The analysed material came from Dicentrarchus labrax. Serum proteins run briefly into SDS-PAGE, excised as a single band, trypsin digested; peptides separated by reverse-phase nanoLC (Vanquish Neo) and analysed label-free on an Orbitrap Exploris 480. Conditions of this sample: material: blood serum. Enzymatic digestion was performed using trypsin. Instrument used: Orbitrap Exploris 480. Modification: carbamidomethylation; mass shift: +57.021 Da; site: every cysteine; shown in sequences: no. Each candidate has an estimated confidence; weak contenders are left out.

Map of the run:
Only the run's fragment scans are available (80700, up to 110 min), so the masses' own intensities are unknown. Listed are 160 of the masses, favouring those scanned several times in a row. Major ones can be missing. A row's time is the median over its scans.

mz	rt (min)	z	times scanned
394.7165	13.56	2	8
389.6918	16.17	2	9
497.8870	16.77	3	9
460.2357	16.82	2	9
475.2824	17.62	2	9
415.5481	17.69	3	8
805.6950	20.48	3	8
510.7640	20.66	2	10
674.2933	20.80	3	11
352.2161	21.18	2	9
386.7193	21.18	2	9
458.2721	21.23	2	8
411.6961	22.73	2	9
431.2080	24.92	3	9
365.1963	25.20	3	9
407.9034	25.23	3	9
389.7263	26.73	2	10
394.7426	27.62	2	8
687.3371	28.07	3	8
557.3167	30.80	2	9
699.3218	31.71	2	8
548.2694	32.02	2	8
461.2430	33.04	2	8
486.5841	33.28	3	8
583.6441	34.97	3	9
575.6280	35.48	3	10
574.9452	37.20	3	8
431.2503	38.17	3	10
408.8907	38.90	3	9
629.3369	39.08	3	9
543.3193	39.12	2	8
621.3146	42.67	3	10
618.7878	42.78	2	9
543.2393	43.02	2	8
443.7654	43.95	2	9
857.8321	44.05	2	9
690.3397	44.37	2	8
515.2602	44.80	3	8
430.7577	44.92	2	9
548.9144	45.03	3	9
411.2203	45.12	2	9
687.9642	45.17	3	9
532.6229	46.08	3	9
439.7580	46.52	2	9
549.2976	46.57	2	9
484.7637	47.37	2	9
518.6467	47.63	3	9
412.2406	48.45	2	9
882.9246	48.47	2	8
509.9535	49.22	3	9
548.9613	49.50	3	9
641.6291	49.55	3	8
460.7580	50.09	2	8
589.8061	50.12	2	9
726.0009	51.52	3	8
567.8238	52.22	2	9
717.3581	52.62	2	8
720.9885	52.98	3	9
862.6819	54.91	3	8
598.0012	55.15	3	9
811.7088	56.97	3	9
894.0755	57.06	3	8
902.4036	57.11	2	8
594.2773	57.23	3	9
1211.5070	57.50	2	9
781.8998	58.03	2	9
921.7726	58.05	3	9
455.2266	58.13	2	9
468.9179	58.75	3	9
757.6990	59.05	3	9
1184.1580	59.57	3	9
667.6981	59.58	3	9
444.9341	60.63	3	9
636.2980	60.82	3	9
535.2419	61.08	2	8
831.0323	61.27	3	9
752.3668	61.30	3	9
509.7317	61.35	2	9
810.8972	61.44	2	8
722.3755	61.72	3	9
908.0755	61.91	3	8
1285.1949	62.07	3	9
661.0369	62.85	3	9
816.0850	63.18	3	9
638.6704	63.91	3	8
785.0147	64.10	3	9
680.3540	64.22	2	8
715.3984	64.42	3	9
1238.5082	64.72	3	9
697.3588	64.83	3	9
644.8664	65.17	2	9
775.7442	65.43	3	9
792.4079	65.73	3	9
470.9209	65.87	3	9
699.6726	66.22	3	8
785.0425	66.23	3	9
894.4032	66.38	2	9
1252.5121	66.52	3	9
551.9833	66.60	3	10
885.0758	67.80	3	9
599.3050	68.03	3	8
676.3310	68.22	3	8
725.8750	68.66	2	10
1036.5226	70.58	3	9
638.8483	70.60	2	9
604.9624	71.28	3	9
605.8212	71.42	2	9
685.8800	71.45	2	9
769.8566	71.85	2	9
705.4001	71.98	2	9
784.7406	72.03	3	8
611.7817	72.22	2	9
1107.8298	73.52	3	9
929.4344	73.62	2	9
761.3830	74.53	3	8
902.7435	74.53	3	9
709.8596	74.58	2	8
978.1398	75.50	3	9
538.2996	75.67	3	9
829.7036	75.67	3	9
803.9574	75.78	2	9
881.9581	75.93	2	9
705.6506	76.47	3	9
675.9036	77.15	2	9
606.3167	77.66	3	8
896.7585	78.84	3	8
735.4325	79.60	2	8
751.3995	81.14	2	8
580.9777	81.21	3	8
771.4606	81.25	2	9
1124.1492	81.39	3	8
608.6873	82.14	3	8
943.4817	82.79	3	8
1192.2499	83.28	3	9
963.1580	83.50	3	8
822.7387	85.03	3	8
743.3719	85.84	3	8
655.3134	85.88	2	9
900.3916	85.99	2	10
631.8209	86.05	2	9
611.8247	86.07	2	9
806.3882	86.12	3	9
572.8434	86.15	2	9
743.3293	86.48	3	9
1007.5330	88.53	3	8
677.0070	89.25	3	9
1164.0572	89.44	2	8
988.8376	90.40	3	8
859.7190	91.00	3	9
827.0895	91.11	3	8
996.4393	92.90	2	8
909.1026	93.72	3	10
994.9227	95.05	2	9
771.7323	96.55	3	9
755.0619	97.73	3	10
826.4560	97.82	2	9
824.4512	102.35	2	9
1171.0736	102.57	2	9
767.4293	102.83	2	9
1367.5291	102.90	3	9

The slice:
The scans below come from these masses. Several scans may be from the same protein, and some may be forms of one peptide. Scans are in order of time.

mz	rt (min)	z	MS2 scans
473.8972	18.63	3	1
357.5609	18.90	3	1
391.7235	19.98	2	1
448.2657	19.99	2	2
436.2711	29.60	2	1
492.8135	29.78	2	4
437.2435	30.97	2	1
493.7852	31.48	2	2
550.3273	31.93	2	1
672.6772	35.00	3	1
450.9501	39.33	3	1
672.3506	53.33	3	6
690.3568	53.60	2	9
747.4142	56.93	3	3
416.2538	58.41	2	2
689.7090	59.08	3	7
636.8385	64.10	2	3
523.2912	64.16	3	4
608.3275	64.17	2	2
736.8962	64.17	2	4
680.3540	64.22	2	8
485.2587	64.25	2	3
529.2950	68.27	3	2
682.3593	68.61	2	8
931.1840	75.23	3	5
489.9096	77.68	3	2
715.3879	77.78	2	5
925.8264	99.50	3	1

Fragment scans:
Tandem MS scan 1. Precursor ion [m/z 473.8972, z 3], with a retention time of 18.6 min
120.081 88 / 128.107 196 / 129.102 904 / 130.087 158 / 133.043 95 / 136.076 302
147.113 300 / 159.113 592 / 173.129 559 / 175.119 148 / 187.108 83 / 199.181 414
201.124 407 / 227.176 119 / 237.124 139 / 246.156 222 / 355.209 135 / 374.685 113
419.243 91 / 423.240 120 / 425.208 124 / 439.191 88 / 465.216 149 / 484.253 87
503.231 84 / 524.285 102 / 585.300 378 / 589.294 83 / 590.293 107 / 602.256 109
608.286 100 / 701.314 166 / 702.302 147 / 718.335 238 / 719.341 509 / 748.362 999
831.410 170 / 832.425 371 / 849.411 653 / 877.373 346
Identified fragments:
- 147.113: y_1 +K
- 465.216: y_4 +CTG
- 877.373: y_8
- 439.191: y_8++
- 187.108: b_2 +SV
- 129.102: y_1-H2O
- 130.087: y_1-NH3
- 608.286: y_11-H2O++
- 159.113: a_2
- 133.043: imm. C(cam)
Rank 1: SVEVKPEADCTGK, probability 0.90
From: Alpha-2-macroglobulin (LOC127362165, A0A8P4G730)

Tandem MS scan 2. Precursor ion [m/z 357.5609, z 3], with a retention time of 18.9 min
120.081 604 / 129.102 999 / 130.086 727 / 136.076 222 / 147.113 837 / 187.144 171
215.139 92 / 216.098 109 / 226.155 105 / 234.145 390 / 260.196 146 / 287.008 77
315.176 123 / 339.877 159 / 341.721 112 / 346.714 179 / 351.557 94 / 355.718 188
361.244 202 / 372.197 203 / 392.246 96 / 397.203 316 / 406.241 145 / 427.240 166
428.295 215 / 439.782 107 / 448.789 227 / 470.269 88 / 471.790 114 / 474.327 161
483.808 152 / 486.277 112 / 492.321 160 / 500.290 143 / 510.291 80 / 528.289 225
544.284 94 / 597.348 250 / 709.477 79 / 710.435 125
Identified fragments:
- 147.113: y_1 +K
- 260.196: y_2 +L
- 361.244: y_3 +T
- 474.327: y_4 +L
- 428.295: y_7++ +RPK
- 492.321: y_8++ +Q
- 216.098: b_2 +SQ
- 372.197: b_3 +R
- 597.348: b_5 +PK
- 710.435: b_6 +L
- 355.718: b_6++
- 406.241: b_7++ +T
- 129.102: y_1-H2O
- 130.086: y_1-NH3
- 483.808: y_8-NH3++
- 346.714: b_6-H2O++
- 351.557: precursor-H2O+++
- 187.144: LT-CO internal
- 215.139: LT internal
- 226.155: PK internal
Rank 1: SQRPKLTLK, probability 0.99
From: Alpha-2-macroglobulin (LOC127362165, A0A8P4G730)

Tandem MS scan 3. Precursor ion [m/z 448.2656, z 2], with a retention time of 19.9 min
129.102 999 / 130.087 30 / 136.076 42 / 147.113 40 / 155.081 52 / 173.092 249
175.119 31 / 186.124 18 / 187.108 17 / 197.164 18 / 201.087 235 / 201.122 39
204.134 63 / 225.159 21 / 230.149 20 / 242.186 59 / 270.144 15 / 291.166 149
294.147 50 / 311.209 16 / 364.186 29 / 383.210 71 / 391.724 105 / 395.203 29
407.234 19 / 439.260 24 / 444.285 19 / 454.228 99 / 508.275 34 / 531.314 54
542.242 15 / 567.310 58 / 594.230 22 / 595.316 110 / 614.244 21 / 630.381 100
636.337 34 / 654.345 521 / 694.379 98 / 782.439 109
Identified fragments:
- 147.113: y_1 +K
- 204.134: y_2 +G
- 291.166: y_3 +S
- 454.228: y_4 +Y
- 567.310: y_5 +L
- 654.345: y_6 +S
- 782.439: y_7 +K
- 391.724: y_7++
- 242.186: b_2 +LK
- 129.102: y_1-H2O
- 130.087: y_1-NH3
- 186.124: y_2-H2O
- 187.108: y_2-NH3
- 636.337: y_6-H2O
- 383.210: y_7-NH3++
- 225.159: b_2-NH3
- 311.209: b_3-H2O
- 439.260: precursor-H2O++
- 364.186: SLY internal
- 136.076: imm. Y
Rank 1: LKSLYSGK, probability 0.99
From: Alpha-2-macroglobulin (LOC127362165, A0A8P4G730)

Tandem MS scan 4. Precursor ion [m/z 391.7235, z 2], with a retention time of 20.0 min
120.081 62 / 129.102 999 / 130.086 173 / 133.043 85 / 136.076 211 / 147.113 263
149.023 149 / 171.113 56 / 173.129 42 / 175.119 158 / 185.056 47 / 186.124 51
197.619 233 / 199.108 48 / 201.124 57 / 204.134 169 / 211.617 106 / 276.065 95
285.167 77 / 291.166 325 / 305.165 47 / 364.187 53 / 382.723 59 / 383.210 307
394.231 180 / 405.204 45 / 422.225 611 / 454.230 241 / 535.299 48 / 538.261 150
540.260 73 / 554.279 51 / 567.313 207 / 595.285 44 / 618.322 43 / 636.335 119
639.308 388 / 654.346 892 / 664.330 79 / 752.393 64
Compared with scan 3, the neutral mass is about 113.08 Da lighter. Shared peaks include that scan's y_1, y_2, y_3, y_4, y_5 and y_6.
Identified fragments:
- 147.113: y_1 +K
- 204.134: y_2 +G
- 291.166: y_3 +S
- 454.230: y_4 +Y
- 567.313: y_5 +L
- 654.346: y_6 +S
- 636.335: b_6
- 129.102: y_1-H2O
- 130.086: y_1-NH3
- 186.124: y_2-H2O
- 199.108: b_2-NH3
- 618.322: b_6-H2O
- 382.723: precursor-H2O++
- 383.210: precursor-NH3++
- 173.129: SL-CO internal
- 201.124: SL internal
- 364.187: SLY internal
- 136.076: imm. Y
Rank 1: KSLYSGK, probability 0.99
From: Alpha-2-macroglobulin (LOC127362165, A0A8P4G730)

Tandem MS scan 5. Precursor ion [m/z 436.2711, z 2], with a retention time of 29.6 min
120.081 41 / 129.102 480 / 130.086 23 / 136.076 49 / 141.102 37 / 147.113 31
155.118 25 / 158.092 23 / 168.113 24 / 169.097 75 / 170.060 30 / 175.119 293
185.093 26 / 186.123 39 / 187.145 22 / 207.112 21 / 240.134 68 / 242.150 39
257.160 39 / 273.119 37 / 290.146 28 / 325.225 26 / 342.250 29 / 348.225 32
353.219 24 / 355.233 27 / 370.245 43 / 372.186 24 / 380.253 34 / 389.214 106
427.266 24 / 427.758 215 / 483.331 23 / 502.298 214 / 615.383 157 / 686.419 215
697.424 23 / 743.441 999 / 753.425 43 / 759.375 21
Identified fragments:
- 175.119: y_1 +R
- 290.146: y_2 +D
- 389.214: y_3 +V
- 502.298: y_4 +L
- 615.383: y_5 +L
- 686.419: y_6 +A
- 743.441: y_7 +G
- 186.123: b_2 +KG
- 257.160: b_3 +A
- 370.245: b_4 +L
- 483.331: b_5 +L
- 697.424: b_7 +VD
- 158.092: y_1-NH3
- 273.119: y_2-NH3
- 372.186: y_3-NH3
- 168.113: b_2-H2O
- 169.097: b_2-NH3
- 240.134: b_3-NH3
- 353.219: b_4-NH3
- 342.250: a_4
- 427.266: precursor-H2O++
- 427.758: precursor-NH3++
- 242.150: GAL internal
- 355.233: GALL internal
Rank 1: KGALLVDR, probability 0.99
From: Alpha-2-macroglobulin (LOC127362165, A0A8P4G730)

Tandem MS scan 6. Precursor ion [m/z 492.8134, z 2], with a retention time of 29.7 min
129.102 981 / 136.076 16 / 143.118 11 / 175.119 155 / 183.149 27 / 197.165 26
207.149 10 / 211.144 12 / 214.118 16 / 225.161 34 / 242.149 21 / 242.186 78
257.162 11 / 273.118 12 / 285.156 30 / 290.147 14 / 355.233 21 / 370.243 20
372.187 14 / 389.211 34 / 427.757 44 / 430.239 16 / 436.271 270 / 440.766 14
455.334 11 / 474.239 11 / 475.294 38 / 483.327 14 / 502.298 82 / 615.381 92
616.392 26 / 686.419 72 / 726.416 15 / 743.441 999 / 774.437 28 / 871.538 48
Relative to scan 5, the neutral mass is about 113.08 Da heavier. The peaks in common include that scan's y_1, y_2, y_3, y_4, y_5, y_6 and y_7. Shifted by that mass: that scan's b_3 to 370.243 (b_4 here), b_4 to 483.327 (b_5 here).
Identified fragments:
- 175.119: y_1 +R
- 290.147: y_2 +D
- 389.211: y_3 +V
- 502.298: y_4 +L
- 615.381: y_5 +L
- 686.419: y_6 +A
- 743.441: y_7 +G
- 871.538: y_8 +K
- 436.271: y_8++
- 242.186: b_2 +LK
- 370.243: b_4 +GA
- 483.327: b_5 +L
- 273.118: y_2-NH3
- 372.187: y_3-NH3
- 726.416: y_7-NH3
- 427.757: y_8-NH3++
- 225.161: b_2-NH3
- 455.334: a_5
- 242.149: GAL internal
- 257.162: KGA internal
- 355.233: GALL internal
Rank 1: LKGALLVDR, probability 0.99
From: Alpha-2-macroglobulin (LOC127362165, A0A8P4G730)

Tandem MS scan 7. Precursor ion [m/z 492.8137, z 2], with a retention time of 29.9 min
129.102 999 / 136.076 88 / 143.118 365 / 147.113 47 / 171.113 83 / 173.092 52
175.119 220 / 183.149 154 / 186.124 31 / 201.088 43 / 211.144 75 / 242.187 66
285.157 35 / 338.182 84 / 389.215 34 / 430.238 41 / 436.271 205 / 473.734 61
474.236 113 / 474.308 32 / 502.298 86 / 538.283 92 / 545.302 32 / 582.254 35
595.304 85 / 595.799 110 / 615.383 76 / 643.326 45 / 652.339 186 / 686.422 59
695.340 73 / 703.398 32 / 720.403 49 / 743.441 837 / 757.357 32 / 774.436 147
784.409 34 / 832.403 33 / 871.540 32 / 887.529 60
The same precursor as scan 6 and at about the same time. Shared peaks include scan 6's y_1, y_3, y_4, y_5, y_6, y_7, y_8 and y_8++.
Identified fragments:
- 175.119: y_1 +R
- 389.215: y_3 +VD
- 502.298: y_4 +L
- 615.383: y_5 +L
- 686.422: y_6 +A
- 743.441: y_7 +G
- 871.540: y_8 +K
- 436.271: y_8++
- 242.187: b_2 +LK
Rank 1: LKGALLVDR, probability 0.99
From: Alpha-2-macroglobulin (LOC127362165, A0A8P4G730)

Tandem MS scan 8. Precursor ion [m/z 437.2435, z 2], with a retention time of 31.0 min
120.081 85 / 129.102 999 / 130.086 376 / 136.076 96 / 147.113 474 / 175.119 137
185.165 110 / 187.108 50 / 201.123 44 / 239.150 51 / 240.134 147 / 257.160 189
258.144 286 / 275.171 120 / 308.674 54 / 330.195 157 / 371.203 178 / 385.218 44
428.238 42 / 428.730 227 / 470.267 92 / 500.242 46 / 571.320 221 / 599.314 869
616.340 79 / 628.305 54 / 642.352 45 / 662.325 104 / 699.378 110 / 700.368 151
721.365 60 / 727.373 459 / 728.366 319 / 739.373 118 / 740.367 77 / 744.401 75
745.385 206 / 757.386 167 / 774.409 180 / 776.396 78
Identified fragments:
- 147.113: y_1 +K
- 275.171: y_2 +Q
- 330.195: y_5++ +RVE
- 774.409: y_6 +D
- 371.203: b_3 +VDR
- 470.267: b_4 +V
- 599.314: b_5 +E
- 727.373: b_6 +Q
- 129.102: y_1-H2O
- 130.086: y_1-NH3
- 257.160: y_2-H2O
- 258.144: y_2-NH3
- 642.352: y_5-NH3
- 757.386: y_6-NH3
- 187.108: a_2
- 571.320: a_5
- 699.378: a_6
- 428.238: precursor-H2O++
- 428.730: precursor-NH3++
- 385.218: RVE internal
- 500.242: DRVE internal
Rank 1: VDRVEQK, probability 0.99
From: Alpha-2-macroglobulin (LOC127362165, A0A8P4G730)

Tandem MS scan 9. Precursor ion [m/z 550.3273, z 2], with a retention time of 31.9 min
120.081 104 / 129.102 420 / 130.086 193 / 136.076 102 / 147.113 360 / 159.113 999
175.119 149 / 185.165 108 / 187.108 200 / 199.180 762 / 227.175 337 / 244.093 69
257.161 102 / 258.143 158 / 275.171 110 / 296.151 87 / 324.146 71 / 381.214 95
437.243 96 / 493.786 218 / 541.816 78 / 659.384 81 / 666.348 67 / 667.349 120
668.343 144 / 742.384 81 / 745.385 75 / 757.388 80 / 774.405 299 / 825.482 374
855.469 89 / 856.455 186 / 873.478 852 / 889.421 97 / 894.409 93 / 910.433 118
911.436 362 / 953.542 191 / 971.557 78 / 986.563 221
Against scan 8, this peptide measures about 226.17 Da heavier. Recurring here: scan 8's y_1, y_2 and y_6. Shifted by that mass: that scan's b_5 to 825.482 (b_7 here), b_6 to 953.542 (b_8 here).
Identified fragments:
- 147.113: y_1 +K
- 275.171: y_2 +Q
- 659.384: y_5 +RVE
- 774.405: y_6 +D
- 873.478: y_7 +V
- 437.243: y_7++
- 986.563: y_8 +L
- 493.786: y_8++
- 227.175: b_2 +LL
- 825.482: b_7
- 953.542: b_8 +Q
- 129.102: y_1-H2O
- 130.086: y_1-NH3
- 257.161: y_2-H2O
- 258.143: y_2-NH3
- 757.388: y_6-NH3
- 855.469: y_7-H2O
- 856.455: y_7-NH3
- 199.180: a_2
- 541.816: precursor-NH3++
Rank 1: LLVDRVEQK, probability 0.99
From: Alpha-2-macroglobulin (LOC127362165, A0A8P4G730)

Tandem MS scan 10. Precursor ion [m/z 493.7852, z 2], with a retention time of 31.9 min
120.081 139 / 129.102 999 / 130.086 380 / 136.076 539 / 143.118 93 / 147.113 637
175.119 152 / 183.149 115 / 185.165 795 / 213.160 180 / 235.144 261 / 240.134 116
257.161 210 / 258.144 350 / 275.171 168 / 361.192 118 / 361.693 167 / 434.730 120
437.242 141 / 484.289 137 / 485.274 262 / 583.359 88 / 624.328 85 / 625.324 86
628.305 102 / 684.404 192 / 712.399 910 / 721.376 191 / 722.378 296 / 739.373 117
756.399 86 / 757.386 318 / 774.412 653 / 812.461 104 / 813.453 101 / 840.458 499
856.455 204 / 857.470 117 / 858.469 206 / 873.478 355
Compared with scan 8, the neutral mass is about 113.08 Da heavier. Recurring here: scan 8's y_1, y_2 and y_6. Moved by the same mass: scan 8's b_3 to 484.289 (b_4 here), b_4 to 583.359 (b_5 here), b_5 to 712.399 (b_6 here), b_6 to 840.458 (b_7 here).
Identified fragments:
- 147.113: y_1 +K
- 275.171: y_2 +Q
- 774.412: y_6
- 873.478: y_7 +V
- 437.242: y_7++
- 213.160: b_2 +LV
- 484.289: b_4 +DR
- 583.359: b_5 +V
- 712.399: b_6 +E
- 840.458: b_7 +Q
- 129.102: y_1-H2O
- 130.086: y_1-NH3
- 257.161: y_2-H2O
- 258.144: y_2-NH3
- 756.399: y_6-H2O
- 757.386: y_6-NH3
- 856.455: y_7-NH3
- 185.165: a_2
- 684.404: a_6
- 812.461: a_7
- 485.274: precursor-NH3++
Rank 1: LVDRVEQK, probability 0.99
From: Alpha-2-macroglobulin (LOC127362165, A0A8P4G730)

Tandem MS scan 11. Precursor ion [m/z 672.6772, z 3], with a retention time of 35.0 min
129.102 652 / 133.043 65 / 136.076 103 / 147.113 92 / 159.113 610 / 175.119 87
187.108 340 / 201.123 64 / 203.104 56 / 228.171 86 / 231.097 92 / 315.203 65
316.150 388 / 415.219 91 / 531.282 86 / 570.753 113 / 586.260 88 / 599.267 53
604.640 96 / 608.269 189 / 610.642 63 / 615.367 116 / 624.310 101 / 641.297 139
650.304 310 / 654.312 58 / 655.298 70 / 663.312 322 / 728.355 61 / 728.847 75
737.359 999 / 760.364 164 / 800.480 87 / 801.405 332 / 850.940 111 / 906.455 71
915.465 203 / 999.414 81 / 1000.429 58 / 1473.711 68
Relative to scan 1, the neutral mass is about 596.34 Da heavier. The peaks in common include scan 1's b_2 and y_1. Moved by the same mass, divided by the ion's charge: that scan's y_8 to 1473.711 (y_13 here), y_8++ to 737.359 (y_13++ here).
Identified fragments:
- 147.113: y_1 +K
- 800.480: y_7
- 531.282: y_9++ +CT
- 624.310: y_11++ +AD
- 1473.711: y_13 +PE
- 737.359: y_13++
- 801.405: y_14++ +K
- 850.940: y_15++ +V
- 915.465: y_16++ +E
- 610.642: y_16+++
- 187.108: b_2 +SV
- 316.150: b_3 +E
- 415.219: b_4 +V
- 129.102: y_1-H2O
- 728.355: y_13-H2O++
- 728.847: y_13-NH3++
- 906.455: y_16-H2O++
- 159.113: a_2
- 228.171: VK internal
- 133.043: imm. C(cam)
Rank 1: SVEVKPEADCTGKSQRPK, probability 0.99
From: Alpha-2-macroglobulin (LOC127362165, A0A8P4G730)

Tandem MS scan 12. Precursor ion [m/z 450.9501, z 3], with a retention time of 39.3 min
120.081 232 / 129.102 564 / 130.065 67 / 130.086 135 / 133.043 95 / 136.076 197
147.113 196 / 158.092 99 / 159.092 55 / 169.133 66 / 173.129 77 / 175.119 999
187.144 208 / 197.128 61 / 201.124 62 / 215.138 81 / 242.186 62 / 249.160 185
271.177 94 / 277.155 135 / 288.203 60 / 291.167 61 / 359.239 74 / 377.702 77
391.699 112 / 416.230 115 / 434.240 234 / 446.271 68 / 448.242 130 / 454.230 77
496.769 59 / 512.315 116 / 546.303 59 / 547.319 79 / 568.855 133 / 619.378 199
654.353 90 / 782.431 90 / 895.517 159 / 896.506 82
Against scan 3, this peptide measures about 455.31 Da heavier. Shared peaks include scan 3's y_1, y_3, y_4, y_6 and y_7. Shifted by that mass, divided by the ion's charge: that scan's y_7++ to 619.378 (y_11++ here).
Identified fragments:
- 147.113: y_1 +K
- 291.167: y_3 +SG
- 454.230: y_4 +Y
- 654.353: y_6 +SL
- 782.431: y_7 +K
- 895.517: y_8 +L
- 512.315: y_9++ +K
- 568.855: y_10++ +L
- 619.378: y_11++ +T
- 215.138: b_2 +LT
- 129.102: y_1-H2O
- 130.086: y_1-NH3
- 197.128: b_2-H2O
- 187.144: a_2
- 136.076: imm. Y
Rank 1: LTLKLKSLYSGK, probability 0.99
From: Alpha-2-macroglobulin (LOC127362165, A0A8P4G730)

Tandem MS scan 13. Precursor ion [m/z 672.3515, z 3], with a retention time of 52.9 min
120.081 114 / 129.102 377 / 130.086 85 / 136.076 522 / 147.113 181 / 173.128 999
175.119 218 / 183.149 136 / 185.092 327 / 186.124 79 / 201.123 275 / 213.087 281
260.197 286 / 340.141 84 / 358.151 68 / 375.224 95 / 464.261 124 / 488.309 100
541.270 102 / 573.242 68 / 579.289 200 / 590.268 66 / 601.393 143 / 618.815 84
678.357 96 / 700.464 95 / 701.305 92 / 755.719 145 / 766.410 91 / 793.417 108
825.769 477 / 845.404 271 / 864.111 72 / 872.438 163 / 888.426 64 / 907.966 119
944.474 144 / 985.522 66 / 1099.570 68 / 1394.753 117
Identified fragments:
- 147.113: y_1 +K
- 260.197: y_2 +I
- 375.224: y_3 +D
- 488.309: y_4 +L
- 601.393: y_5 +I
- 700.464: y_6 +V
- 907.966: y_16++
- 201.123: b_2 +SL
- 129.102: y_1-H2O
- 130.086: y_1-NH3
- 173.128: a_2
- 186.124: GK internal
- 136.076: imm. Y
Rank 1: SLYSGKESTTNM[Oxidation]VILDIK, probability 0.90
From: Alpha-2-macroglobulin (LOC127362165, A0A8P4G730)

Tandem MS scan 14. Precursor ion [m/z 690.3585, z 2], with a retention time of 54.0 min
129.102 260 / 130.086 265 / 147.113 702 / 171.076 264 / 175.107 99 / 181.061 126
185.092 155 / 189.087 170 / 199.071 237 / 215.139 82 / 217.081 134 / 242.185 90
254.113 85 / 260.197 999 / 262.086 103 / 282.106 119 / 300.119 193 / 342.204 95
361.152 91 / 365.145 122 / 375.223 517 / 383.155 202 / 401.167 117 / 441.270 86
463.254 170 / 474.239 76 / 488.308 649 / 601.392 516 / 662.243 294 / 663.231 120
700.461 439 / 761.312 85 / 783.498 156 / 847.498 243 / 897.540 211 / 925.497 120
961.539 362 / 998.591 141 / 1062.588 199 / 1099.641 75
Relative to scan 13, the neutral mass is about 635.33 Da lighter. Recurring here: scan 13's y_1, y_2, y_3, y_4, y_5 and y_6.
Identified fragments:
- 147.113: y_1 +K
- 260.197: y_2 +I
- 375.223: y_3 +D
- 488.308: y_4 +L
- 601.392: y_5 +I
- 700.461: y_6 +V
- 847.498: y_7 +M[Oxidation]
- 961.539: y_8 +N
- 1062.588: y_9 +T
- 217.081: b_2 +ES
- 129.102: y_1-H2O
- 130.086: y_1-NH3
- 242.185: y_2-H2O
- 783.498: y_7-CH4SO
- 897.540: y_8-CH4SO
- 998.591: y_9-CH4SO
- 1099.641: y_10-CH4SO
- 199.071: b_2-H2O
- 300.119: b_3-H2O
- 401.167: b_4-H2O
- 662.243: b_6-H2O
- 663.231: b_6-NH3
- 761.312: b_7-H2O
- 189.087: a_2
- 262.086: NM[Oxidation] internal
- 342.204: ILD internal
- 361.152: NM[Oxidation]V internal
- 441.270: VILD internal
- 474.239: NM[Oxidation]VI internal
Rank 1: ESTTNM[Oxidation]VILDIK, probability 0.99
From: Alpha-2-macroglobulin (LOC127362165, A0A8P4G730)

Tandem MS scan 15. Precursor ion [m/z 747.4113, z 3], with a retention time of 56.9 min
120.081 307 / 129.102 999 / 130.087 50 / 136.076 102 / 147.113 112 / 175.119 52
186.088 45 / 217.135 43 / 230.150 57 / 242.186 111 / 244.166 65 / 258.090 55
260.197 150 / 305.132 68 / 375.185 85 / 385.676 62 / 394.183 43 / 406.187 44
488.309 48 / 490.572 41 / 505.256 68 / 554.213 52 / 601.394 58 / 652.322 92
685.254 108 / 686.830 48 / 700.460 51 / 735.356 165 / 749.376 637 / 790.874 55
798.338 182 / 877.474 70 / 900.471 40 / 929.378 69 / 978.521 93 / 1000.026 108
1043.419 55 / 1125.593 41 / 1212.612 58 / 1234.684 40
Relative to scan 13, this peptide measures about 225.18 Da heavier. Shared peaks include scan 13's y_1, y_2, y_4, y_5 and y_6.
Identified fragments:
- 147.113: y_1 +K
- 260.197: y_2 +I
- 488.309: y_4 +LD
- 601.394: y_5 +I
- 700.460: y_6 +V
- 1000.026: y_18++
- 242.186: b_2 +LK
- 129.102: y_1-H2O
- 130.087: y_1-NH3
- 136.076: imm. Y
Rank 1: LKSLYSGKESTTNMVILDIK, probability 0.90
From: Alpha-2-macroglobulin (LOC127362165, A0A8P4G730)

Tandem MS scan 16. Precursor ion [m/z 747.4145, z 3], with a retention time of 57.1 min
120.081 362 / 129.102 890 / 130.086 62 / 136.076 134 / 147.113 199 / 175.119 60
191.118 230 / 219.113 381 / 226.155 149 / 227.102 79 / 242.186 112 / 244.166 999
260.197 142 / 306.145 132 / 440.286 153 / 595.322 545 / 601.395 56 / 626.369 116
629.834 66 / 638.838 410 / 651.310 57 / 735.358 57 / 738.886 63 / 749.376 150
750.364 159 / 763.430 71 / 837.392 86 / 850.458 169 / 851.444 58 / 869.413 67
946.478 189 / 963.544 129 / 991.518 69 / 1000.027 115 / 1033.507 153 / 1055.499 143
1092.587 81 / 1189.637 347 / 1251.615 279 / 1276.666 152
Same precursor as scan 15 and at about the same time. Shared peaks include that scan's b_2, y_1, y_2, y_5 and y_18++.
Identified fragments:
- 147.113: y_1 +K
- 260.197: y_2 +I
- 601.395: y_5 +ILD
- 1000.027: y_18++
- 242.186: b_2 +LK
- 129.102: y_1-H2O
- 130.086: y_1-NH3
- 991.518: y_18-NH3++
- 136.076: imm. Y
Rank 1: LKSLYSGKESTTNMVILDIK, probability 0.60; or another sequence or form, probability 0.40
From: Alpha-2-macroglobulin (LOC127362165, A0A8P4G730), if the peptide is right

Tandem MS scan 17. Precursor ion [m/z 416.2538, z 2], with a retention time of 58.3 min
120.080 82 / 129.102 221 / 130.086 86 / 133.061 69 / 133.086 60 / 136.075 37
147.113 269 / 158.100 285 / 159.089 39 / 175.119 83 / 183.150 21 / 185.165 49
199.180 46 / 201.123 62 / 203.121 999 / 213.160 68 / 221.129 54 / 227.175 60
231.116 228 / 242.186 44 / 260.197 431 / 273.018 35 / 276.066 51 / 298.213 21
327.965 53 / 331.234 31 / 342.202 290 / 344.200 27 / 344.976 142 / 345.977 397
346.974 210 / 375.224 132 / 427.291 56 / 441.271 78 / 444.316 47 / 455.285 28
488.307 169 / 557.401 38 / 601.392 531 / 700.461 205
Compared with scan 15, the neutral mass is about 1408.72 Da lighter. The peaks in common include scan 15's y_1, y_2, y_4, y_5 and y_6.
Identified fragments:
- 147.113: y_1 +K
- 260.197: y_2 +I
- 375.224: y_3 +D
- 488.307: y_4 +L
- 601.392: y_5 +I
- 700.461: y_6 +V
- 231.116: b_2 +MV
- 344.200: b_3 +I
- 129.102: y_1-H2O
- 130.086: y_1-NH3
- 242.186: y_2-H2O
- 203.121: a_2
- 185.165: VI-CO internal
- 199.180: IL-CO internal
- 213.160: VI internal
- 227.175: IL internal
- 342.202: ILD internal
- 441.271: VILD internal
- 455.285: ILDI internal
Rank 1: MVILDIK, probability 0.99
From: Alpha-2-macroglobulin (LOC127362165, A0A8P4G730)

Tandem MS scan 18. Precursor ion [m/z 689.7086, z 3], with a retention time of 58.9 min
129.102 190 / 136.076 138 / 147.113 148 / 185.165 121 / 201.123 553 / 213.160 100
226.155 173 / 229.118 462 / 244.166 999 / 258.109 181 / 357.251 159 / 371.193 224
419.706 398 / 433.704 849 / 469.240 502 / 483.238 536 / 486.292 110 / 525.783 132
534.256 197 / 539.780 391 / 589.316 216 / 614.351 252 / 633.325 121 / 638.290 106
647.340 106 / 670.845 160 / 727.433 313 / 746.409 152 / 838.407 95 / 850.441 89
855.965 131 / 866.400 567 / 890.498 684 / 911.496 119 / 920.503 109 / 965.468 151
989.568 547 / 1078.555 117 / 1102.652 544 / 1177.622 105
Identified fragments:
- 147.113: y_1 +K
- 244.166: y_2 +P
- 357.251: y_3 +L
- 486.292: y_4 +E
- 614.351: y_5 +Q
- 727.433: y_6 +I
- 890.498: y_7 +Y
- 989.568: y_8 +V
- 1102.652: y_9 +L
- 229.118: b_2 +VE
- 866.400: b_7
- 433.704: b_7++
- 965.468: b_8 +V
- 483.238: b_8++
- 1078.555: b_9 +L
- 539.780: b_9++
- 1177.622: b_10 +V
- 589.316: b_10++
- 670.845: b_11++ +Y
- 129.102: y_1-H2O
- 226.155: y_2-H2O
- 911.496: y_15-NH3++
- 201.123: a_2
- 838.407: a_7
- 185.165: VL-CO internal
- 213.160: VL internal
- 258.109: EQ internal
- 371.193: IQE internal
- 534.256: YIQE internal
- 136.076: imm. Y
Rank 1: VEQKEDHVLVYIQELPK, probability 0.99
From: Alpha-2-macroglobulin (LOC127362165, A0A8P4G730)

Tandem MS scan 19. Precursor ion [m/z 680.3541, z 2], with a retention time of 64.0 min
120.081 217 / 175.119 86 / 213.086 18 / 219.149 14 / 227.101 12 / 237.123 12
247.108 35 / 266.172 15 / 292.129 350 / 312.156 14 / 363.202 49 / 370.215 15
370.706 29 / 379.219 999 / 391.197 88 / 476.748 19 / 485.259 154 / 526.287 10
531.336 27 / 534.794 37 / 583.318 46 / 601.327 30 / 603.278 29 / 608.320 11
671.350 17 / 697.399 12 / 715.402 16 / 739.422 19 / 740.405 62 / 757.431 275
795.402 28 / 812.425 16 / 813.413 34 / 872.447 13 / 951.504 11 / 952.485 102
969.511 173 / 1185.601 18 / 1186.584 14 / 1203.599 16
Identified fragments:
- 175.119: y_1 +R
- 531.336: y_4 +SLR
- 757.431: y_6 +PE
- 379.219: y_6++
- 969.511: y_8 +PD
- 485.259: y_8++
- 534.794: y_9++ +V
- 292.129: b_3 +SGF
- 391.197: b_4 +V
- 603.278: b_6 +PD
- 739.422: y_6-H2O
- 740.405: y_6-NH3
- 370.215: y_6-H2O++
- 370.706: y_6-NH3++
- 951.504: y_8-H2O
- 952.485: y_8-NH3
- 476.748: y_8-NH3++
- 363.202: a_4
- 671.350: precursor-H2O++
- 213.086: PD internal
- 227.101: PE internal
- 312.156: VPD internal
- 583.318: PESLR internal
- 120.081: imm. F
Rank 1: SGFVPDPESLRR, probability 0.99
From: Alpha-2-macroglobulin (LOC127362165, A0A8P4G730)

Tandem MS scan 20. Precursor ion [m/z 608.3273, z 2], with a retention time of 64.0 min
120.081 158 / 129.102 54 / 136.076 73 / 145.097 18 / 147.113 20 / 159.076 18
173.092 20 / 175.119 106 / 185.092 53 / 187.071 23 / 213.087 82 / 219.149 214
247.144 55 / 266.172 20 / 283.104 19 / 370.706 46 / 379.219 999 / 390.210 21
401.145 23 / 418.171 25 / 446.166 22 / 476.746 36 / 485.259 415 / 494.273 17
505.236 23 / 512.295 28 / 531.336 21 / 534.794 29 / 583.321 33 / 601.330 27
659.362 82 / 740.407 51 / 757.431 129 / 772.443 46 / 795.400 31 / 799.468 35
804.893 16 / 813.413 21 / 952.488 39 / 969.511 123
Against scan 19, the neutral mass is about 144.05 Da lighter. The peaks in common include that scan's y_1, y_4, y_6, y_6++, y_8, y_8++ and y_9++. Shifted by that mass: scan 19's b_4 to 247.144 (b_2 here).
Identified fragments:
- 175.119: y_1 +R
- 531.336: y_4 +SLR
- 757.431: y_6 +PE
- 379.219: y_6++
- 969.511: y_8 +PD
- 485.259: y_8++
- 534.794: y_9++ +V
- 247.144: b_2 +FV
- 740.407: y_6-NH3
- 370.706: y_6-NH3++
- 952.488: y_8-NH3
- 476.746: y_8-NH3++
- 219.149: a_2
- 185.092: PD-CO internal
- 213.087: PD internal
- 583.321: PESLR internal
- 120.081: imm. F
Rank 1: FVPDPESLRR, probability 0.99
From: Alpha-2-macroglobulin (LOC127362165, A0A8P4G730)

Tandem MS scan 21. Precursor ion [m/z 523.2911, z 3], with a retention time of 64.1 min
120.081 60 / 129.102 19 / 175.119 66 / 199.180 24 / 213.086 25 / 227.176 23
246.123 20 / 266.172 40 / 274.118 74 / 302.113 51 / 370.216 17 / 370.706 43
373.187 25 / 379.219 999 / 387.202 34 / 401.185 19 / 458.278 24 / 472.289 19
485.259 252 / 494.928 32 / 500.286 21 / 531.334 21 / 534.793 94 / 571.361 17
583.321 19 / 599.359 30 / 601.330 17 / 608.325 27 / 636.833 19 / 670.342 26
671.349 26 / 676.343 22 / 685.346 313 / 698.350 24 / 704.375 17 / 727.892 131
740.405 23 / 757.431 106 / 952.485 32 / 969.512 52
Against scan 19, the neutral mass is about 208.16 Da heavier. Recurring here: that scan's y_1, y_4, y_6, y_6++, y_8, y_8++ and y_9++. Moved by the same mass: that scan's b_3 to 500.286 (b_5 here), b_4 to 599.359 (b_6 here).
Identified fragments:
- 175.119: y_1 +R
- 531.334: y_4 +SLR
- 266.172: y_4++
- 757.431: y_6 +PE
- 379.219: y_6++
- 969.512: y_8 +PD
- 485.259: y_8++
- 534.793: y_9++ +V
- 608.325: y_10++ +F
- 636.833: y_11++ +G
- 671.349: y_12++ +S[Dehydrated]
- 727.892: y_13++ +L
- 227.176: b_2 +IL
- 500.286: b_5 +S[Dehydrated]GF
- 599.359: b_6 +V
- 740.405: y_6-NH3
- 370.216: y_6-H2O++
- 370.706: y_6-NH3++
- 952.485: y_8-NH3
- 199.180: a_2
- 472.289: a_5
- 571.361: a_6
- 213.086: PD internal
- 274.118: S[Dehydrated]GF internal
- 373.187: S[Dehydrated]GFV internal
- 387.202: LS[Dehydrated]GF internal
- 583.321: PESLR internal
- 120.081: imm. F
Rank 1: ILS[Dehydrated]GFVPDPESLRR, probability 0.90
From: Alpha-2-macroglobulin (LOC127362165, A0A8P4G730)

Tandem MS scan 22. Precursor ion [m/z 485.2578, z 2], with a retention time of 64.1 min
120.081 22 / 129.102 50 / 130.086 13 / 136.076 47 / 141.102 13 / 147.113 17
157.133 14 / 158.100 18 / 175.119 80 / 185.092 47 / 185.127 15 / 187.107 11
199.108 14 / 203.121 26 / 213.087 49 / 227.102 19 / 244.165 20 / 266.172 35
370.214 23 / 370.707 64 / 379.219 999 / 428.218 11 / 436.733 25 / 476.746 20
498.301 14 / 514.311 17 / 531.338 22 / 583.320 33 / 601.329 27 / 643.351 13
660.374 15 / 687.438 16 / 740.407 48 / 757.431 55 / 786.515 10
Compared with scan 20, this peptide measures about 246.14 Da lighter. The peaks in common include scan 20's y_1, y_4, y_6 and y_6++.
Identified fragments:
- 175.119: y_1 +R
- 531.338: y_4 +SLR
- 266.172: y_4++
- 660.374: y_5 +E
- 757.431: y_6 +P
- 379.219: y_6++
- 436.733: y_7++ +D
- 213.087: b_2 +PD
- 514.311: y_4-NH3
- 643.351: y_5-NH3
- 740.407: y_6-NH3
- 370.214: y_6-H2O++
- 370.707: y_6-NH3++
- 428.218: y_7-NH3++
- 185.092: a_2
- 476.746: precursor-NH3++
- 199.108: PE-CO internal
- 227.102: PE internal
- 583.320: PESLR internal
Rank 1: PDPESLRR, probability 0.99
From: Alpha-2-macroglobulin (LOC127362165, A0A8P4G730)

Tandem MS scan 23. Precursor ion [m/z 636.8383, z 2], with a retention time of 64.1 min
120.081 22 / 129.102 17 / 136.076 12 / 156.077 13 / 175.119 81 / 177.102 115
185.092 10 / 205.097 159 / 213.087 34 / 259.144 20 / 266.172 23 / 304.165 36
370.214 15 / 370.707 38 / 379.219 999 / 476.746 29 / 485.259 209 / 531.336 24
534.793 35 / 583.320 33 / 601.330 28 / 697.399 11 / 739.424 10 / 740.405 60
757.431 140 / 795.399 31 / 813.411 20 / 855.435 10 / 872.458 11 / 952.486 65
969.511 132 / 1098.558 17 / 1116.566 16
Against scan 20, this peptide measures about 57.02 Da heavier. Recurring here: that scan's y_1, y_4, y_6, y_6++, y_8, y_8++ and y_9++. Shifted by that mass: that scan's b_2 to 304.165 (b_3 here).
Identified fragments:
- 175.119: y_1 +R
- 531.336: y_4 +SLR
- 757.431: y_6 +PE
- 379.219: y_6++
- 872.458: y_7 +D
- 969.511: y_8 +P
- 485.259: y_8++
- 534.793: y_9++ +V
- 205.097: b_2 +GF
- 304.165: b_3 +V
- 1098.558: b_10
- 739.424: y_6-H2O
- 740.405: y_6-NH3
- 370.214: y_6-H2O++
- 370.707: y_6-NH3++
- 855.435: y_7-NH3
- 952.486: y_8-NH3
- 476.746: y_8-NH3++
- 177.102: a_2
- 185.092: PD-CO internal
- 213.087: PD internal
- 583.320: PESLR internal
- 120.081: imm. F
Rank 1: GFVPDPESLRR, probability 0.99
From: Alpha-2-macroglobulin (LOC127362165, A0A8P4G730)

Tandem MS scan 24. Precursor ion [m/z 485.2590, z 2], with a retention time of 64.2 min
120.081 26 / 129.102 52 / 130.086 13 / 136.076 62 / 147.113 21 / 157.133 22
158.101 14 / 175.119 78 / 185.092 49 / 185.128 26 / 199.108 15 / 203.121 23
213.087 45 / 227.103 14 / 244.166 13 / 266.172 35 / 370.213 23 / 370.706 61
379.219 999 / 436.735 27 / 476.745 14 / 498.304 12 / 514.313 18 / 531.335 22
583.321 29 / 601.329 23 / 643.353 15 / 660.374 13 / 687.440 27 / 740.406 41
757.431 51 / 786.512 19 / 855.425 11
The same precursor as scan 22 and at about the same time. Shared peaks include scan 22's b_2, y_1, y_4, y_4++, y_5, y_6, y_6++ and y_7++.
Identified fragments:
- 175.119: y_1 +R
- 531.335: y_4 +SLR
- 266.172: y_4++
- 660.374: y_5 +E
- 757.431: y_6 +P
- 379.219: y_6++
- 436.735: y_7++ +D
- 213.087: b_2 +PD
- 514.313: y_4-NH3
- 643.353: y_5-NH3
- 740.406: y_6-NH3
- 370.213: y_6-H2O++
- 370.706: y_6-NH3++
- 855.425: y_7-NH3
- 185.092: a_2
- 476.745: precursor-NH3++
- 199.108: PE-CO internal
- 227.103: PE internal
- 583.321: PESLR internal
Rank 1: PDPESLRR, probability 0.99
From: Alpha-2-macroglobulin (LOC127362165, A0A8P4G730)

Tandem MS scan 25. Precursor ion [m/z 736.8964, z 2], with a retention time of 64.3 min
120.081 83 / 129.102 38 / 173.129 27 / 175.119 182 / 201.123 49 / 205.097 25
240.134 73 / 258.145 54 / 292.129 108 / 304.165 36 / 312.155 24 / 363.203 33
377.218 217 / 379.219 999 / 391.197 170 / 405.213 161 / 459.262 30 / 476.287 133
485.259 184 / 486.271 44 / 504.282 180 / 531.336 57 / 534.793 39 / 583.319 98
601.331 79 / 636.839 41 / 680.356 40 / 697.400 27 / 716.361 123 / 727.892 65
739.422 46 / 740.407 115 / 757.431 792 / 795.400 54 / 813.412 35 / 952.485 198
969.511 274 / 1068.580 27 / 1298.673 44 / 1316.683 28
Relative to scan 19, the neutral mass is about 113.08 Da heavier. The peaks in common include scan 19's y_1, y_4, y_6, y_6++, y_8, y_8++ and y_9++. Moved by the same mass: scan 19's b_3 to 405.213 (b_4 here), b_4 to 504.282 (b_5 here), b_6 to 716.361 (b_7 here).
Identified fragments:
- 175.119: y_1 +R
- 531.336: y_4 +SLR
- 757.431: y_6 +PE
- 379.219: y_6++
- 969.511: y_8 +PD
- 485.259: y_8++
- 1068.580: y_9 +V
- 534.793: y_9++
- 636.839: y_11++ +GF
- 680.356: y_12++ +S
- 201.123: b_2 +LS
- 258.145: b_3 +G
- 405.213: b_4 +F
- 504.282: b_5 +V
- 601.331: b_6 +P
- 716.361: b_7 +D
- 813.412: b_8 +P
- 1298.673: b_12
- 739.422: y_6-H2O
- 740.407: y_6-NH3
- 952.485: y_8-NH3
- 240.134: b_3-H2O
- 486.271: b_5-H2O
- 583.319: b_6-H2O
- 795.400: b_8-H2O
- 173.129: a_2
- 377.218: a_4
- 476.287: a_5
- 727.892: precursor-H2O++
- 205.097: GF internal
- 292.129: SGF internal
- 304.165: GFV internal
- 312.155: VPD internal
- 391.197: SGFV internal
- 120.081: imm. F
Rank 1: LSGFVPDPESLRR, probability 0.99
From: Alpha-2-macroglobulin (LOC127362165, A0A8P4G730)

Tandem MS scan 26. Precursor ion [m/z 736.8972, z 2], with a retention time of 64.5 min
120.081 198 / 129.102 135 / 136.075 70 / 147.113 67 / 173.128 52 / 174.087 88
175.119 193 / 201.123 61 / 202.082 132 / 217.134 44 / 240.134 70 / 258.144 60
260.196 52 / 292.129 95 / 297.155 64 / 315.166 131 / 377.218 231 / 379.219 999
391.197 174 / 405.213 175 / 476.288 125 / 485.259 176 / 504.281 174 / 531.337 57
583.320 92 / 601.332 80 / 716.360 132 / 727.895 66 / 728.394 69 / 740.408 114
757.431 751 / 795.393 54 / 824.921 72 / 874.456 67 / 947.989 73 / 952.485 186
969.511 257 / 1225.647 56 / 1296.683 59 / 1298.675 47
Same precursor as scan 25 and at about the same time. The peaks in common include that scan's b_7, b_12, y_1, y_4, y_6, y_6++, y_8 and y_8++.
Identified fragments:
- 175.119: y_1 +R
- 531.337: y_4 +SLR
- 757.431: y_6 +PE
- 379.219: y_6++
- 969.511: y_8 +PD
- 485.259: y_8++
- 201.123: b_2 +LS
- 258.144: b_3 +G
- 405.213: b_4 +F
- 504.281: b_5 +V
- 601.332: b_6 +P
- 716.360: b_7 +D
- 1298.675: b_12
- 740.408: y_6-NH3
- 952.485: y_8-NH3
- 240.134: b_3-H2O
- 583.320: b_6-H2O
- 173.128: a_2
- 377.218: a_4
- 476.288: a_5
- 727.895: precursor-H2O++
- 292.129: SGF internal
- 391.197: SGFV internal
- 120.081: imm. F
- 728.394: precursor-H2O++ isotope
Rank 1: LSGFVPDPESLRR, probability 0.99
From: Alpha-2-macroglobulin (LOC127362165, A0A8P4G730)

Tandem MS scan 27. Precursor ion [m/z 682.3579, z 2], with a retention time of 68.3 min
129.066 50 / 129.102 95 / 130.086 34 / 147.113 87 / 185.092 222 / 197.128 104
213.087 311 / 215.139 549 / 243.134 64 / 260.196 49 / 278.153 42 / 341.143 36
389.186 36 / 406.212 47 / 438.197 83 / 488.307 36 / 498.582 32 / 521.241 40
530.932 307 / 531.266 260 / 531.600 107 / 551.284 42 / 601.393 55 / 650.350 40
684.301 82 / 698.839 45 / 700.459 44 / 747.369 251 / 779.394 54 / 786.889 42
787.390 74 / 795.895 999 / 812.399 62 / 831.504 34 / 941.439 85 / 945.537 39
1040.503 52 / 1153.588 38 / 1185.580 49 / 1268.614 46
Relative to scan 14, this peptide measures about 16.00 Da lighter. The peaks in common include scan 14's y_1, y_2, y_4, y_5 and y_6. Shifted by that mass: scan 14's y_7 to 831.504, y_8 to 945.537.
Identified fragments:
- 147.113: y_1 +K
- 260.196: y_2 +I
- 488.307: y_4 +LD
- 601.393: y_5 +I
- 700.459: y_6 +V
- 831.504: y_7 +M
- 945.537: y_8 +N
- 129.102: y_1-H2O
- 130.086: y_1-NH3
Rank 1: ESTTNMVILDIK, probability 0.90
From: Alpha-2-macroglobulin (LOC127362165, A0A8P4G730)

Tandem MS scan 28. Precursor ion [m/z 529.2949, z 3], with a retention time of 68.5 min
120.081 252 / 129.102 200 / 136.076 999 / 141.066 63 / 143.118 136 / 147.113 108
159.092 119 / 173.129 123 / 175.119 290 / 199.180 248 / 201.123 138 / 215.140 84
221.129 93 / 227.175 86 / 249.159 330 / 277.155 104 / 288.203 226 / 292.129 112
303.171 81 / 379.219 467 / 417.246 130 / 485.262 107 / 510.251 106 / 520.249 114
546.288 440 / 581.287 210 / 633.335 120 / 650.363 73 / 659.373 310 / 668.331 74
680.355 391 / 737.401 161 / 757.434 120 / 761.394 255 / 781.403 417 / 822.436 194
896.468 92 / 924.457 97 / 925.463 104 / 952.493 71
Compared with scan 21, the neutral mass is about 18.01 Da heavier. Recurring here: scan 21's b_2, y_1, y_6, y_6++ and y_8++. Shifted by that mass, divided by the ion's charge: that scan's y_12++ to 680.355.
Identified fragments:
- 175.119: y_1 +R
- 757.434: y_6
- 379.219: y_6++
- 485.262: y_8++ +PD
- 680.355: y_12++
- 227.175: b_2 +IL
- 952.493: y_8-NH3
- 199.180: a_2
- 292.129: SGF internal
- 120.081: imm. F
Rank 1: ILSGFVPDPESLRR, probability 0.90
From: Alpha-2-macroglobulin (LOC127362165, A0A8P4G730)
Likely interfering peptide: TFRDLQYLEELR, charge 3, m/z 528.28; its peaks: y_2 288.203, y_3 417.246, b_4 520.249, y_4 546.288, b_5 633.335, y_5 659.373, b_6 761.394, y_6 822.436, b_7 924.457

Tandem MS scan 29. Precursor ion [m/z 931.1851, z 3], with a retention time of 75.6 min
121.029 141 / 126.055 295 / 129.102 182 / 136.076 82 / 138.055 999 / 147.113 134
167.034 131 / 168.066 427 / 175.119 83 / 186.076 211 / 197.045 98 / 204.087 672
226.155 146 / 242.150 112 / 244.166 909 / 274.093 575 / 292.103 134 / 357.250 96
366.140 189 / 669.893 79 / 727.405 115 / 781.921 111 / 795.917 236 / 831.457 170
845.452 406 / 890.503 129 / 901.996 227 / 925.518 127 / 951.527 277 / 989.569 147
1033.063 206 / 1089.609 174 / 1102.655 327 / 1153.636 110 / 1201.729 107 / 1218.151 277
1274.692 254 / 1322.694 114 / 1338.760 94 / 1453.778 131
Compared with scan 18, this peptide measures about 724.43 Da heavier. Recurring here: scan 18's y_1, y_2, y_3, y_7, y_8 and y_9. Shifted by that mass, divided by the ion's charge: scan 18's b_7++ to 795.917 (b_14++ here), b_8++ to 845.452 (b_15++ here), b_9++ to 901.996 (b_16++ here), b_10++ to 951.527 (b_17++ here), b_11++ to 1033.063 (b_18++ here).
Identified fragments:
- 147.113: y_1 +K
- 244.166: y_2 +P
- 357.250: y_3 +L
- 890.503: y_7
- 989.569: y_8 +V
- 1102.655: y_9 +L
- 1201.729: y_10 +V
- 669.893: y_11++ +H
- 727.405: y_12++ +D
- 242.150: b_3 +GAL
- 1453.778: b_13
- 795.917: b_14++ +H
- 845.452: b_15++ +V
- 901.996: b_16++ +L
- 951.527: b_17++ +V
- 1033.063: b_18++ +Y
- 1089.609: b_19++ +I
- 1153.636: b_20++ +Q
- 1218.151: b_21++ +E
- 1274.692: b_22++ +L
- 129.102: y_1-H2O
- 226.155: y_2-H2O
- 925.518: precursor-NH3+++
- 136.076: imm. Y
Rank 1: GALLVDRVEQKEDHVLVYIQELPK, probability 0.99
From: Alpha-2-macroglobulin (LOC127362165, A0A8P4G730)

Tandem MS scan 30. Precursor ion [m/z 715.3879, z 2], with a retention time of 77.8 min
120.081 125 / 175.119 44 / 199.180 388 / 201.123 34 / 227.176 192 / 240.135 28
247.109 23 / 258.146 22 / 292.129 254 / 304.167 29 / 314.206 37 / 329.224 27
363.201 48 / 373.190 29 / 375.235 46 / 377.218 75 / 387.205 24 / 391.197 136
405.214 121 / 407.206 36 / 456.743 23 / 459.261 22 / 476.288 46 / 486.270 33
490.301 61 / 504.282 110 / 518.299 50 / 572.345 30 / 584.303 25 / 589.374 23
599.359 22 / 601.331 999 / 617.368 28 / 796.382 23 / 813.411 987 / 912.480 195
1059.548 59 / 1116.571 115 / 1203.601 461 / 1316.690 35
Against scan 28, this peptide measures about 156.10 Da lighter. Recurring here: scan 28's b_2 and y_1. Shifted by that mass, divided by the ion's charge: scan 28's y_6 to 601.331 (y_5 here), y_8++ to 407.206 (y_7++ here).
Identified fragments:
- 175.119: y_1 +R
- 375.235: y_3 +SL
- 504.282: y_4 +E
- 601.331: y_5 +P
- 813.411: y_7 +PD
- 407.206: y_7++
- 912.480: y_8 +V
- 456.743: y_8++
- 1059.548: y_9 +F
- 1116.571: y_10 +G
- 1203.601: y_11 +S
- 1316.690: y_12 +L
- 227.176: b_2 +IL
- 314.206: b_3 +S
- 518.299: b_5 +GF
- 617.368: b_6 +V
- 486.270: y_4-H2O
- 584.303: y_5-NH3
- 796.382: y_7-NH3
- 599.359: b_6-H2O
- 199.180: a_2
- 490.301: a_5
- 589.374: a_6
- 201.123: LS internal
- 240.135: LSG-H2O internal
- 258.146: LSG internal
- 292.129: SGF internal
- 304.167: GFV internal
- 391.197: SGFV internal
- 405.214: LSGF internal
- 120.081: imm. F
Rank 1: ILSGFVPDPESLR, probability 0.99
From: Alpha-2-macroglobulin (LOC127362165, A0A8P4G730)

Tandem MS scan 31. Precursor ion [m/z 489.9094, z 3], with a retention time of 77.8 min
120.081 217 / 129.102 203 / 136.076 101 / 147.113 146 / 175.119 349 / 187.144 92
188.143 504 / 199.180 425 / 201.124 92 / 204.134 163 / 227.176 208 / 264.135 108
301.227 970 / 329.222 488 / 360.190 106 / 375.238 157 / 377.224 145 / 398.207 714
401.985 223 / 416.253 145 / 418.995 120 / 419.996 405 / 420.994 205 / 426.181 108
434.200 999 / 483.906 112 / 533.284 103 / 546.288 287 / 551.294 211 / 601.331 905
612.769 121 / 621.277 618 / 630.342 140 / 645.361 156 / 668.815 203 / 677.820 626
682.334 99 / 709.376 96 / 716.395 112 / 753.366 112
Compared with scan 30, this peptide measures about 37.95 Da heavier. Recurring here: scan 30's b_2, y_1, y_3 and y_5. Shifted by that mass, divided by the ion's charge: scan 30's y_7++ to 426.181.
Identified fragments:
- 175.119: y_1 +R
- 375.238: y_3 +SL
- 601.331: y_5 +PE
- 426.181: y_7++ +PD[Cation:Ca]
- 621.277: y_11++
- 677.820: y_12++ +L
- 227.176: b_2 +IL
- 612.769: y_11-NH3++
- 668.815: y_12-H2O++
- 199.180: a_2
- 483.906: precursor-H2O+++
- 120.081: imm. F
Rank 1: ILSGFVPDPESLR with a calcium ion in place of two protons (+37.947 Da); the site is not settled, probability 0.90
From: Alpha-2-macroglobulin (LOC127362165, A0A8P4G730)

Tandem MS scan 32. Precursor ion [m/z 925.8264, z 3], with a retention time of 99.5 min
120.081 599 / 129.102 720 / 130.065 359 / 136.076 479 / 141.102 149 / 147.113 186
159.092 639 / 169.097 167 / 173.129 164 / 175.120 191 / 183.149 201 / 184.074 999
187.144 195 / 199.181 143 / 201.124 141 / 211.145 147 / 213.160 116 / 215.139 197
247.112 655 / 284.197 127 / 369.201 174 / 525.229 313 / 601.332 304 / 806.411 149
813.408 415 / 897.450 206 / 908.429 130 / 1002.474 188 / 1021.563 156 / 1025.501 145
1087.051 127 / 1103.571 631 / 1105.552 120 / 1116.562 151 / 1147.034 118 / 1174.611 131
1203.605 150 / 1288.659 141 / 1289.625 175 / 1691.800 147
Identified fragments:
- 175.120: y_1 +R
- 601.332: y_5
- 813.408: y_7 +PD
- 1116.562: y_10 +GFV
- 1203.605: y_11 +S
- 120.081: imm. F
Rank 1: ESTTNMVILDIKILSGFVPDPESLR picked at isotope +1, probability 0.60; or another sequence or form, probability 0.40
From: Alpha-2-macroglobulin (LOC127362165, A0A8P4G730), if the peptide is right

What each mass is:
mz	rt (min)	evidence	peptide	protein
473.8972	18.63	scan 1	SVEVKPEADCTGK	Alpha-2-macroglobulin (A0A8P4G730)
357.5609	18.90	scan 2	SQRPKLTLK	Alpha-2-macroglobulin (A0A8P4G730)
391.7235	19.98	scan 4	KSLYSGK	Alpha-2-macroglobulin (A0A8P4G730)
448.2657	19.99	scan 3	LKSLYSGK	Alpha-2-macroglobulin (A0A8P4G730)
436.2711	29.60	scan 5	KGALLVDR	Alpha-2-macroglobulin (A0A8P4G730)
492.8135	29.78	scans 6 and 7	LKGALLVDR	Alpha-2-macroglobulin (A0A8P4G730)
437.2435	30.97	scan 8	VDRVEQK	Alpha-2-macroglobulin (A0A8P4G730)
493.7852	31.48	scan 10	LVDRVEQK	Alpha-2-macroglobulin (A0A8P4G730)
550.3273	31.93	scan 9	LLVDRVEQK	Alpha-2-macroglobulin (A0A8P4G730)
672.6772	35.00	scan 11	SVEVKPEADCTGKSQRPK	Alpha-2-macroglobulin (A0A8P4G730)
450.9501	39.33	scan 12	LTLKLKSLYSGK	Alpha-2-macroglobulin (A0A8P4G730)
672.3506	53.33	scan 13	SLYSGKESTTNM[Oxidation]VILDIK	Alpha-2-macroglobulin (A0A8P4G730)
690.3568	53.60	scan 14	ESTTNM[Oxidation]VILDIK	Alpha-2-macroglobulin (A0A8P4G730)
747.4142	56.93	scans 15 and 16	LKSLYSGKESTTNMVILDIK	Alpha-2-macroglobulin (A0A8P4G730)
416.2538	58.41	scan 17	MVILDIK	Alpha-2-macroglobulin (A0A8P4G730)
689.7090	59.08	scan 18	VEQKEDHVLVYIQELPK	Alpha-2-macroglobulin (A0A8P4G730)
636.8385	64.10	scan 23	GFVPDPESLRR	Alpha-2-macroglobulin (A0A8P4G730)
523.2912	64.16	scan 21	ILS[Dehydrated]GFVPDPESLRR	Alpha-2-macroglobulin (A0A8P4G730)
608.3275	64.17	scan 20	FVPDPESLRR	Alpha-2-macroglobulin (A0A8P4G730)
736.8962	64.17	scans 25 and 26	LSGFVPDPESLRR	Alpha-2-macroglobulin (A0A8P4G730)
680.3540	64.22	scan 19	SGFVPDPESLRR	Alpha-2-macroglobulin (A0A8P4G730)
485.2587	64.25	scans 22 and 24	PDPESLRR	Alpha-2-macroglobulin (A0A8P4G730)
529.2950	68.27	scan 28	ILSGFVPDPESLRR	Alpha-2-macroglobulin (A0A8P4G730)
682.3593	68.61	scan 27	ESTTNMVILDIK	Alpha-2-macroglobulin (A0A8P4G730)
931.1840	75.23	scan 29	GALLVDRVEQKEDHVLVYIQELPK	Alpha-2-macroglobulin (A0A8P4G730)
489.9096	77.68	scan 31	ILSGFVPDPESLR with a calcium ion in place of two protons (+37.947 Da) (unlocalised)	Alpha-2-macroglobulin (A0A8P4G730)
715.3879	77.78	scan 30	ILSGFVPDPESLR	Alpha-2-macroglobulin (A0A8P4G730)
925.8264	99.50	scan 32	ESTTNMVILDIKILSGFVPDPESLR picked at isotope +1 (uncertain)	Alpha-2-macroglobulin (A0A8P4G730), if the peptide is right

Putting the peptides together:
- Scans 1, 2, 3, 4, 5, 6, 7, 8, 9, 10, 11, 12, 13, 14, 15, 17, 18, 19, 20, 21, 22, 23, 24, 25, 26, 27, 28, 29, 30 and 31: 24 peptides of Alpha-2-macroglobulin (LOC127362165, A0A8P4G730). These scans cover residues 1332-1413 of its 1460 residues. Scans 16 and 32 may belong here too.